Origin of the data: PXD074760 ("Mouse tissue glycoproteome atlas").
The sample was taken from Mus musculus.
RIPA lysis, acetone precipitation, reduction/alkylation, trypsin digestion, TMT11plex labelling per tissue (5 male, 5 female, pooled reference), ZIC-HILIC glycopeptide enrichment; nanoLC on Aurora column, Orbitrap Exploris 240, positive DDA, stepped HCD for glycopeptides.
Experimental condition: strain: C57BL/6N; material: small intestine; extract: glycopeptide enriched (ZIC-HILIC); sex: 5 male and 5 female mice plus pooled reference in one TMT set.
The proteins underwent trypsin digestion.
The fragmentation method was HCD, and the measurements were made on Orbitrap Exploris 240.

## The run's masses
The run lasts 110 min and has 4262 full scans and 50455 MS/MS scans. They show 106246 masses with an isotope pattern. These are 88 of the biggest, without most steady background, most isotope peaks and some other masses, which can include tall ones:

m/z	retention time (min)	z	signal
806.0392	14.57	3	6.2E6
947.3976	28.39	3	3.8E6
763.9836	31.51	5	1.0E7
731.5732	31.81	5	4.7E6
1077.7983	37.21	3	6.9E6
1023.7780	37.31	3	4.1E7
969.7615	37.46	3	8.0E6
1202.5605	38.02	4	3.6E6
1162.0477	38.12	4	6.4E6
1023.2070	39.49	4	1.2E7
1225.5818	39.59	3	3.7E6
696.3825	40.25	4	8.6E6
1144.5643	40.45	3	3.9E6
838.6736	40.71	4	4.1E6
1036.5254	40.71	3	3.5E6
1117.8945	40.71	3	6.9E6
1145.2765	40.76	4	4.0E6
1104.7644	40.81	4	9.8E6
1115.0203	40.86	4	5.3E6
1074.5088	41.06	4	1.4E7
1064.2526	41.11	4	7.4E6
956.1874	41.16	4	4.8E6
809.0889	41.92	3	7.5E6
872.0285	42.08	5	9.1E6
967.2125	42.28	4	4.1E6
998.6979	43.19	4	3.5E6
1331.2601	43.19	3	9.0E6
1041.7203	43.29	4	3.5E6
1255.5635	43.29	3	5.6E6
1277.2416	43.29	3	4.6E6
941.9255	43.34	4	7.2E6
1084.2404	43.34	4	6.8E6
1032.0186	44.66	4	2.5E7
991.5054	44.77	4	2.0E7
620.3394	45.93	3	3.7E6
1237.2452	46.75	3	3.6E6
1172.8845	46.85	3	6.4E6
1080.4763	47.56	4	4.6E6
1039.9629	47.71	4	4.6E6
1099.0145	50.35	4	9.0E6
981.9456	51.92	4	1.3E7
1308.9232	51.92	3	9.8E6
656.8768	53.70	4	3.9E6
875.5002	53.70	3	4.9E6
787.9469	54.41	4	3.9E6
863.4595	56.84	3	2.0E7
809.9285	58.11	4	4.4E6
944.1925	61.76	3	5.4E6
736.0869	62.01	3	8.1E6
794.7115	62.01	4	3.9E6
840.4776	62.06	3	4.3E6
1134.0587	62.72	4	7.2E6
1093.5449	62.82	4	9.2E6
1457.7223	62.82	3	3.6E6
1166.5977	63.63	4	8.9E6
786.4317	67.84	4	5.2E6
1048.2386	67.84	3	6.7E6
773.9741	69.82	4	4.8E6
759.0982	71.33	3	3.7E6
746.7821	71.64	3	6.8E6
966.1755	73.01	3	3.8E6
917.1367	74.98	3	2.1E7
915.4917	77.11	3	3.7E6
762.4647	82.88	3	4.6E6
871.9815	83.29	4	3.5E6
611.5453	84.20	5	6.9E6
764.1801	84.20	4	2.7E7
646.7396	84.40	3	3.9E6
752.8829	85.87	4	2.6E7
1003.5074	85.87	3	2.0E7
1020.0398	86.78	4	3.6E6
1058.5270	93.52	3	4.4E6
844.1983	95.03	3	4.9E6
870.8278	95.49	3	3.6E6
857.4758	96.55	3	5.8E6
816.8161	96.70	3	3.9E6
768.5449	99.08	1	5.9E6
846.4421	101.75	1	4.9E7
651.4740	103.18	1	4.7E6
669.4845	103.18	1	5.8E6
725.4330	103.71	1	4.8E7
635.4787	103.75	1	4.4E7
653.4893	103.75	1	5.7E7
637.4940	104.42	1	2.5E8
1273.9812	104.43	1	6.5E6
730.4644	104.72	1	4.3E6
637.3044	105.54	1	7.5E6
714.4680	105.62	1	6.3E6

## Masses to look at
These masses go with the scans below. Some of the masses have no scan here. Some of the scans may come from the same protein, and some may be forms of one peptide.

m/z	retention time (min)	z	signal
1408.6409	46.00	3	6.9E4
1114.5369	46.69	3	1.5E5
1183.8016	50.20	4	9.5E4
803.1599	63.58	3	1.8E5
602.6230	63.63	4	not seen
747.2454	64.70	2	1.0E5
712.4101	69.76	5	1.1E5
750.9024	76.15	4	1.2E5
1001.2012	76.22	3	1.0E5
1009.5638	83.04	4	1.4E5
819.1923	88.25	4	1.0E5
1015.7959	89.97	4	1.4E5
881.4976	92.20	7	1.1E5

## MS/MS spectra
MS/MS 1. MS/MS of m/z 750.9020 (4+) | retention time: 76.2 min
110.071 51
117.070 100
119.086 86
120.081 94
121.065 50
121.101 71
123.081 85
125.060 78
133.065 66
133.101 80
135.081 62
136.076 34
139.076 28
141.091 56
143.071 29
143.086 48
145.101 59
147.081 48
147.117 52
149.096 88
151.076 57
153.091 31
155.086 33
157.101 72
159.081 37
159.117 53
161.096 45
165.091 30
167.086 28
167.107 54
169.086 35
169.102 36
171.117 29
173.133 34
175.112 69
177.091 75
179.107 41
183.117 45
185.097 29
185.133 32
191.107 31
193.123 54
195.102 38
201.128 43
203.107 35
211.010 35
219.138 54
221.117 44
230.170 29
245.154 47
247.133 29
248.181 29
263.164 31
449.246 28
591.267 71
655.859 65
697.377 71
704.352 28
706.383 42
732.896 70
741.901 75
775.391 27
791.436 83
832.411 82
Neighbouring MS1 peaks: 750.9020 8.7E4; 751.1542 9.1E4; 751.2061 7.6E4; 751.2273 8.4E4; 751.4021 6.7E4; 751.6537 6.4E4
Labelled peaks: 110.071 [immonium H], 230.170 [whole tag], 449.246 [b6++], 591.267 [y5], 655.859 [b10++], 697.377 [b11-H2O++], 704.352 [y6], 706.383 [b11++], 732.896 [b12-H2O++], 741.901 [b12++], 775.391 [y7], 791.436 [b13++], 832.411 [y8]
ID: [TMT6plex]-IVGC[Carbamidomethyl]THITAQTAVLMETLGALGAQC[Carbamidomethyl]R
Probability correct: 90%
Runners-up: none in contention

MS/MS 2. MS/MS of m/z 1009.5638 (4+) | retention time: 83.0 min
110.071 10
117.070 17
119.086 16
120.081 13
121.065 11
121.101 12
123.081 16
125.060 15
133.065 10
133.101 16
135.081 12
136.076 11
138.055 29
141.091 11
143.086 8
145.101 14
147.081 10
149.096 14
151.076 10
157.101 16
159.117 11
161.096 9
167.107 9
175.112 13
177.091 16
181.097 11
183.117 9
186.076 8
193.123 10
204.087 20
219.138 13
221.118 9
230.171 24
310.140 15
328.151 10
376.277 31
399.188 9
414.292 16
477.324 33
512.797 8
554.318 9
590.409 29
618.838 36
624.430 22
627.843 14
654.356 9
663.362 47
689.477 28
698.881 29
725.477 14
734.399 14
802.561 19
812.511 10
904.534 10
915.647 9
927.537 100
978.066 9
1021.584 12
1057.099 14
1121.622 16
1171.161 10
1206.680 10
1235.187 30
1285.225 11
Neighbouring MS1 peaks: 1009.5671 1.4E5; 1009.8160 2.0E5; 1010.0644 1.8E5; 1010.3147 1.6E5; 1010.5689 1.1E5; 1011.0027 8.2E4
Labelled peaks: 120.081 [immonium F], 230.171 [whole tag], 310.140 [internal-PTE-H2O], 328.151 [internal-PTE], 376.277 [y1], 399.188 [internal-PTEA], 414.292 [b2], 477.324 [y2], 590.409 [y3], 624.430 [b4], 689.477 [y4], 725.477 [b5], 802.561 [y5], 812.511 [b6], 904.534 [y12++], 915.647 [y6], 927.537 [b7], 978.066 [y13++], 1021.584 [y14++], 1057.099 [y15++], 1121.622 [y16++], 1171.161 [y17++], 1206.680 [y18++], 1235.187 [y19++]
ID: [TMT6plex]-LAPITSDPTEAAAVGAVEASFK[TMT6plex]C[Carbamidomethyl]C[Carbamidomethyl]SGAIIVLTK[TMT6plex]
Probability correct: 99%
Runners-up: none in contention

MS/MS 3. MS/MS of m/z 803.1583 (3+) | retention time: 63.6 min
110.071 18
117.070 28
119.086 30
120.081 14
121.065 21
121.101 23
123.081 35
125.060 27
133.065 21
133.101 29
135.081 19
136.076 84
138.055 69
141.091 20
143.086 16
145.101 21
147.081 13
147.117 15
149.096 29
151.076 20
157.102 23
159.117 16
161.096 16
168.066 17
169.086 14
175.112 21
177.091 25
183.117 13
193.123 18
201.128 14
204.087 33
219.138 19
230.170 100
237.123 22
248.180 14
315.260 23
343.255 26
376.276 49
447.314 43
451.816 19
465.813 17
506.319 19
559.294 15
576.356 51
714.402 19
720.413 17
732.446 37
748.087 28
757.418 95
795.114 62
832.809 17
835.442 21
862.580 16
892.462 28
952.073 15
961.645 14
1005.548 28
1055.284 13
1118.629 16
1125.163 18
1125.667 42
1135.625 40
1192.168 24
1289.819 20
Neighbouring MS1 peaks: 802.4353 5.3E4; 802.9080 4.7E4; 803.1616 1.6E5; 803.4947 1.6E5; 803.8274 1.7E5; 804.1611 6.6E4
Labelled peaks: 136.076 [immonium Y], 230.170 [whole tag], 315.260 [a1], 343.255 [b1], 376.276 [y1], 506.319 [b2], 720.413 [b4], 835.442 [b5], 862.580 [y3], 892.462 [b6], 952.073 [b13++], 961.645 [y4], 1005.548 [b7], 1118.629 [b8], 1289.819 [y7]
ID: [TMT6plex]-IYVDDGLISLQVK[TMT6plex]EK[TMT6plex]
Probability correct: 99%
Runners-up: none in contention

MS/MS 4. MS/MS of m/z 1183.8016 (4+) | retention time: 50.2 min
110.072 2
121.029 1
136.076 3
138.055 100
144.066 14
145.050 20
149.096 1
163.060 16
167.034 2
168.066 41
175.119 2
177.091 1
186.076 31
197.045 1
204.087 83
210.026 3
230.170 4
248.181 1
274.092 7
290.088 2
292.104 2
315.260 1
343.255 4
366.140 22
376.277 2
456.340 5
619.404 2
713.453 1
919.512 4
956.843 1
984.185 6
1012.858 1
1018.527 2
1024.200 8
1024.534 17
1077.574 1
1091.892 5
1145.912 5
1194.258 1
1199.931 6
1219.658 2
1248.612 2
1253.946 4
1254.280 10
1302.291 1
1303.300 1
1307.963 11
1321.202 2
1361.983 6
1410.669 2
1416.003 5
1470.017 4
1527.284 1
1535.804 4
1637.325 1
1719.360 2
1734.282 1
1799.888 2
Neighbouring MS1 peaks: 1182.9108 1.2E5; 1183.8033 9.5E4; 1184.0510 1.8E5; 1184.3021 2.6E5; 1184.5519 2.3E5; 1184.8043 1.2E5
Labelled peaks: 110.072 [immonium H], 136.076 [immonium Y], 138.055 [HexNAc fragment oxonium], 144.066 [HexNAc fragment oxonium], 168.066 [HexNAc-2H2O oxonium], 175.119 [y1], 186.076 [HexNAc-H2O oxonium], 204.087 [HexNAc oxonium], 230.170 [whole tag], 315.260 [a1], 343.255 [b1], 366.140 [HexHexNAc oxonium], 456.340 [b2], 619.404 [b3], 919.512 [b6], 1024.200 [Y1+++], 1024.534 [Y1+++ iso1], 1077.574 [b8], 1091.892 [Y2+++], 1145.912 [Y3+++], 1199.931 [Y4+++], 1253.946 [Y5+++], 1254.280 [Y5+++ iso1], 1535.804 [Y1++], 1637.325 [Y2++]
ID: [TMT6plex]-LIYGQDSAYQSIAHYRPISNVSR plus an N-glycan near 1865 Da; its composition is open
Probability correct: 90%
Runners-up: none in contention

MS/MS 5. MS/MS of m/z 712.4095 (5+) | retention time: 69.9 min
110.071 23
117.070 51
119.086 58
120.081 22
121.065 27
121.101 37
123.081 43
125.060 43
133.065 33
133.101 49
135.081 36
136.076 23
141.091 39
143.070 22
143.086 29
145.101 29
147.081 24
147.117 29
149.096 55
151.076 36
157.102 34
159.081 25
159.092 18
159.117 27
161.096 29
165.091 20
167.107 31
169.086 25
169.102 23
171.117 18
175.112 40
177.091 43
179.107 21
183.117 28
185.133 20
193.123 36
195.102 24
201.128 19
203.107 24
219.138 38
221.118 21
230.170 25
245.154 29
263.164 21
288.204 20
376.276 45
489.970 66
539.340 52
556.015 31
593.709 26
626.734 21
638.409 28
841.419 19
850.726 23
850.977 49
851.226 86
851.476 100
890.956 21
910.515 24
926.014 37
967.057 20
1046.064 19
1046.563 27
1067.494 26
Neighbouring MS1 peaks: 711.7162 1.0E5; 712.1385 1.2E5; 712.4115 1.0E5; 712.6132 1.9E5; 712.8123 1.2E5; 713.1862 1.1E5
Labelled peaks: 120.081 [immonium F], 159.092 [immonium W], 195.102 [y3-H2O++], 230.170 [whole tag], 489.970 [b7+++], 556.015 [b9+++], 593.709 [b10+++], 626.734 [b11+++], 1046.064 [y19++], 1046.563 [y19++ iso1], 1067.494 [y10]
ID: [TMT6plex]-GFFK[TMT6plex]K[TMT6plex]GDVVIVLTGWRPGSGFTNTMR
Probability correct: 60%
Runners-up: none in contention

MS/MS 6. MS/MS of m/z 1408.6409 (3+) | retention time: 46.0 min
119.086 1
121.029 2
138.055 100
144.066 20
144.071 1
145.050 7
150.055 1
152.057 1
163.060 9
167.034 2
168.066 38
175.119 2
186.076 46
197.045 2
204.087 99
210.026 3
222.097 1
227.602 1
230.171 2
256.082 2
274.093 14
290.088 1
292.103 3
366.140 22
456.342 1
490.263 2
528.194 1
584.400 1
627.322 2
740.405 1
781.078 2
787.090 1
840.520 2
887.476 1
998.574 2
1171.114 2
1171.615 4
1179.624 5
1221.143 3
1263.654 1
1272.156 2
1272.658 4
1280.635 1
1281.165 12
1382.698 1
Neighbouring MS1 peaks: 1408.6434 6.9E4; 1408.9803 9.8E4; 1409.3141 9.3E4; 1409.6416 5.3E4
Labelled peaks: 138.055 [HexNAc fragment oxonium], 144.066 [HexNAc fragment oxonium], 144.071 [y2-NH3++], 168.066 [HexNAc-2H2O oxonium], 175.119 [y1], 186.076 [HexNAc-H2O oxonium], 204.087 [HexNAc oxonium], 230.171 [whole tag], 366.140 [HexHexNAc oxonium], 456.342 [b2], 490.263 [y4], 528.194 [Hex2HexNAc oxonium], 584.400 [b3], 627.322 [y5], 740.405 [y6], 840.520 [b5], 887.476 [y7], 1179.624 [Y0++], 1281.165 [Y1++], 1382.698 [Y2++]
ID: [TMT6plex]-LLQQQSNQSSQFLHSVER plus an N-glycan near 1865 Da; its composition is open, taking the precursor as the M+1 isotope peak
Probability correct: 90%
Runners-up: none in contention

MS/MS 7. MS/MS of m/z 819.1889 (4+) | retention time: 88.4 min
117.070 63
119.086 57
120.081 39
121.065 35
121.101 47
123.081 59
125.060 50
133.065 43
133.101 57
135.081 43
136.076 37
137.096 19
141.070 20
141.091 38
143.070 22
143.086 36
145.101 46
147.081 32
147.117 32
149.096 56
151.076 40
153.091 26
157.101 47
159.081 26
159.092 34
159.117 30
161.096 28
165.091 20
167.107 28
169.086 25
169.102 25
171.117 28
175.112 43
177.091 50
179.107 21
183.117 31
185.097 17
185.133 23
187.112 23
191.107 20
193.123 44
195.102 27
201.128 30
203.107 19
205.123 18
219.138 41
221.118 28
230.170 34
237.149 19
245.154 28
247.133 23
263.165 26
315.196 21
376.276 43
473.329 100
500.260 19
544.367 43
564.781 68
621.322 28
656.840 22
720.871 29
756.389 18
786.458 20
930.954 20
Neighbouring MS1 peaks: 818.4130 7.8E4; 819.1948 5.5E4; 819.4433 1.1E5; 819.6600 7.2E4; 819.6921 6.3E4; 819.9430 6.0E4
Labelled peaks: 120.081 [immonium F], 136.076 [immonium Y], 159.092 [immonium W], 230.170 [whole tag], 376.276 [y1], 473.329 [y2], 500.260 [b7++], 544.367 [y3], 564.781 [b8++], 621.322 [b9++], 656.840 [b10++], 720.871 [b11++], 756.389 [b12++], 930.954 [b15++]
ID: [TMT6plex]-DGHFALEELAQAGYEVVGLDWTVAPK[TMT6plex]
Probability correct: 90%
Runners-up: none in contention

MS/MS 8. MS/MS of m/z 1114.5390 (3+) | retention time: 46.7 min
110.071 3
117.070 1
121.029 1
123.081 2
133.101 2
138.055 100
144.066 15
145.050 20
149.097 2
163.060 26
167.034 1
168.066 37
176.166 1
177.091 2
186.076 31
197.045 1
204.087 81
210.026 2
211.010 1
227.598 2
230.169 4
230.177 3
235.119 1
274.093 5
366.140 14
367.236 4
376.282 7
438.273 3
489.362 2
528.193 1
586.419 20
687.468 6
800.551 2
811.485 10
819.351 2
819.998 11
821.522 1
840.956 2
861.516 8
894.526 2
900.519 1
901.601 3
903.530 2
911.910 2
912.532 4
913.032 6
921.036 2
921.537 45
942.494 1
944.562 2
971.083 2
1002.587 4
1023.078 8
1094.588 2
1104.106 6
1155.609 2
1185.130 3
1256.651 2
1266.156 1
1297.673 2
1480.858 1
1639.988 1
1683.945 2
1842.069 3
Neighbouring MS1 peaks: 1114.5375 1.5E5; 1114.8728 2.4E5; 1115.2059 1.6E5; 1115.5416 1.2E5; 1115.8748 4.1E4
Labelled peaks: 110.071 [immonium H], 138.055 [HexNAc fragment oxonium], 144.066 [HexNAc fragment oxonium], 168.066 [HexNAc-2H2O oxonium], 186.076 [HexNAc-H2O oxonium], 204.087 [HexNAc oxonium], 366.140 [HexHexNAc oxonium], 367.236 [b1], 376.282 [y1], 438.273 [b2], 489.362 [y2], 528.193 [Hex2HexNAc oxonium], 586.419 [y3], 687.468 [y4], 800.551 [y5], 819.998 [Y0++], 901.601 [y6], 921.537 [Y1++], 1023.078 [Y2++], 1104.106 [Y3++], 1185.130 [Y4++], 1266.156 [Y5++], 1842.069 [Y1]
ID: [TMT6plex]-HANWTLTPLK[TMT6plex] plus an N-glycan near 1703 Da; its composition is open
Probability correct: 90%
Runners-up: none in contention

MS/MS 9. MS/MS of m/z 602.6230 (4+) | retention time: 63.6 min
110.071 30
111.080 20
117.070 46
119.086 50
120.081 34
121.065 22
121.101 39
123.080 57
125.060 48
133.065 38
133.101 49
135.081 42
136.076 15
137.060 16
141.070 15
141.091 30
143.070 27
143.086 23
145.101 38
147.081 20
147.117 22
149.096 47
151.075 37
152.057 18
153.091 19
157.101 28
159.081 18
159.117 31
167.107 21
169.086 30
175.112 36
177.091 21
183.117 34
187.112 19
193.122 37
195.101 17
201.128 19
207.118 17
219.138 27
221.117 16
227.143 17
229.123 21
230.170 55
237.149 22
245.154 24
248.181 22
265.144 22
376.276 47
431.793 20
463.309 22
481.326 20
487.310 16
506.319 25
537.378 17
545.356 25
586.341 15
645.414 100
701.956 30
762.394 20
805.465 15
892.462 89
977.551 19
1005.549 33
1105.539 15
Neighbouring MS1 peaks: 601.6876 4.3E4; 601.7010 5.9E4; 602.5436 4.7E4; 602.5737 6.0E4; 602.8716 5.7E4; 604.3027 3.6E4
Same neutral mass as scan 3, in a different charge state and at about the same time. Shared peaks include that scan's b2, b6, b7 and y1.
Labelled peaks: 136.076 [immonium Y], 230.170 [whole tag], 376.276 [y1], 431.793 [y3++], 481.326 [y4++], 487.310 [y2-H2O], 506.319 [b2], 545.356 [y5++], 645.414 [y7++], 701.956 [y8++], 892.462 [b6], 977.551 [a7], 1005.549 [b7]
ID: [TMT6plex]-IYVDDGLISLQVK[TMT6plex]EK[TMT6plex]
Probability correct: 99%
Runners-up: none in contention

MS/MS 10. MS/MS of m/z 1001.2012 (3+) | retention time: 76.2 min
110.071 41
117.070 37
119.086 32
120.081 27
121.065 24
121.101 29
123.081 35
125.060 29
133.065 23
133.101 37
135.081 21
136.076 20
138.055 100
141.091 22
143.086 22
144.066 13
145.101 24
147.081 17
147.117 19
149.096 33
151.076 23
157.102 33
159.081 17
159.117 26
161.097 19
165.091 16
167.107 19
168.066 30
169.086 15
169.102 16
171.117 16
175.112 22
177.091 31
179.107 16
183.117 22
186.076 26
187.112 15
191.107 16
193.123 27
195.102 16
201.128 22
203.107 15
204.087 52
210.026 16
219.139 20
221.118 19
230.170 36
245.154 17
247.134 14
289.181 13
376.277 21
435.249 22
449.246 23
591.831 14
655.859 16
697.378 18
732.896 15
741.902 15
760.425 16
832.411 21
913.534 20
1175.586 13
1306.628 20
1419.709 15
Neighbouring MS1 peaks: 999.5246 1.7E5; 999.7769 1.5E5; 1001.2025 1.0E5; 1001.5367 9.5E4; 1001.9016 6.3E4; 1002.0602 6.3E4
Labelled peaks: 110.071 [immonium H], 230.170 [whole tag], 449.246 [b6++], 591.831 [b9++], 655.859 [b10++], 697.378 [b11-H2O++], 732.896 [b12-H2O++], 741.902 [b12++], 760.425 [b5], 832.411 [y8], 1175.586 [y11], 1306.628 [y12], 1419.709 [y13]
ID: [TMT6plex]-IVGC[Carbamidomethyl]THITAQTAVLMETLGALGAQC[Carbamidomethyl]R with an M+1 precursor
Probability correct: 90%
Runners-up: none in contention

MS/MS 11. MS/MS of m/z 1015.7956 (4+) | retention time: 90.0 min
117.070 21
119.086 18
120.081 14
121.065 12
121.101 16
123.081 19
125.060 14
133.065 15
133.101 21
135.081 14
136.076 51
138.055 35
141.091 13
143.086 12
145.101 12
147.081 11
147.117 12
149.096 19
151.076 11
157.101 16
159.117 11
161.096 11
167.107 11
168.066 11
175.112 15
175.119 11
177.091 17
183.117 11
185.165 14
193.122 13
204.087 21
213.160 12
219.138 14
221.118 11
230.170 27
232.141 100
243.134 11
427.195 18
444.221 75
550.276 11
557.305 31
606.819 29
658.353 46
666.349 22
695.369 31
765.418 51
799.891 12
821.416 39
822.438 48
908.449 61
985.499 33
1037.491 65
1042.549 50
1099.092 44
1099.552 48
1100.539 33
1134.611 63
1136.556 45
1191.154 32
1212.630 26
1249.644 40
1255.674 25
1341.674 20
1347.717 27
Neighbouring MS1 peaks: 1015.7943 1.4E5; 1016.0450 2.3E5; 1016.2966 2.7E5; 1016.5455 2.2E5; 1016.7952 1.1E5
Labelled peaks: 136.076 [immonium Y], 175.119 [y1], 185.165 [internal-VL-CO], 213.160 [internal-VL], 230.170 [whole tag], 232.141 [y2], 243.134 [internal-IE], 427.195 [y4-NH3], 444.221 [y4], 557.305 [y5], 658.353 [y6], 666.349 [b3], 765.418 [b4], 821.416 [y7], 822.438 [b5], 908.449 [y8], 985.499 [b6], 1037.491 [y9], 1042.549 [b13++], 1099.092 [b14++], 1099.552 [b7], 1134.611 [b15++], 1136.556 [y10], 1191.154 [b16++], 1212.630 [b8], 1249.644 [y11], 1255.674 [b17++], 1341.674 [b9], 1347.717 [b19-H2O++]
ID: [TMT6plex]-LC[Carbamidomethyl]YVGYNIEQEQK[TMT6plex]LALETTVLVESYTLPDGR
Probability correct: 99%
Runners-up: none in contention

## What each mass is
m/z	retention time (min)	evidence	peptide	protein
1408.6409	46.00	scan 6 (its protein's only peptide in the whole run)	[TMT6plex]-LLQQQSNQSSQFLHSVER, glycosylated (about 1865 Da of glycan, composition uncertain), taking the precursor as the M+1 isotope peak	Adgrf5 (rests on one peptide)
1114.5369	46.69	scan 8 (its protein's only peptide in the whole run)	[TMT6plex]-HANWTLTPLK[TMT6plex], glycosylated (about 1703 Da of glycan, composition uncertain)	Pon1 (rests on one peptide)
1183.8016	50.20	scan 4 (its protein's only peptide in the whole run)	[TMT6plex]-LIYGQDSAYQSIAHYRPISNVSR plus an N-glycan near 1865 Da; its composition is open	Emd (rests on one peptide)
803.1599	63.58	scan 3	[TMT6plex]-IYVDDGLISLQVK[TMT6plex]EK[TMT6plex]	Pkm
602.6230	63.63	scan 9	[TMT6plex]-IYVDDGLISLQVK[TMT6plex]EK[TMT6plex]	Pkm
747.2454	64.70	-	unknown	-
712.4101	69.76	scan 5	[TMT6plex]-GFFK[TMT6plex]K[TMT6plex]GDVVIVLTGWRPGSGFTNTMR (uncertain)	Pkm, if the peptide is right
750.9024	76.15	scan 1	[TMT6plex]-IVGC[Carbamidomethyl]THITAQTAVLMETLGALGAQC[Carbamidomethyl]R	Ahcyl2
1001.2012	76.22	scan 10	[TMT6plex]-IVGC[Carbamidomethyl]THITAQTAVLMETLGALGAQC[Carbamidomethyl]R with an M+1 precursor	Ahcyl2
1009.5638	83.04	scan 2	[TMT6plex]-LAPITSDPTEAAAVGAVEASFK[TMT6plex]C[Carbamidomethyl]C[Carbamidomethyl]SGAIIVLTK[TMT6plex]	Pkm
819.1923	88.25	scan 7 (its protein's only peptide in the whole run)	[TMT6plex]-DGHFALEELAQAGYEVVGLDWTVAPK[TMT6plex]	Urod (rests on one peptide)
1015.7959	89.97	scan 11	[TMT6plex]-LC[Carbamidomethyl]YVGYNIEQEQK[TMT6plex]LALETTVLVESYTLPDGR	Actr2
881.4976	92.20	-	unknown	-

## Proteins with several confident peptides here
- Scans 2, 3 and 9: 2 peptides of Pyruvate kinase PKM (Pkm, P52480). These scans cover residues 174-188 and 401-433 of its 531 residues. Scan 5 may belong here too.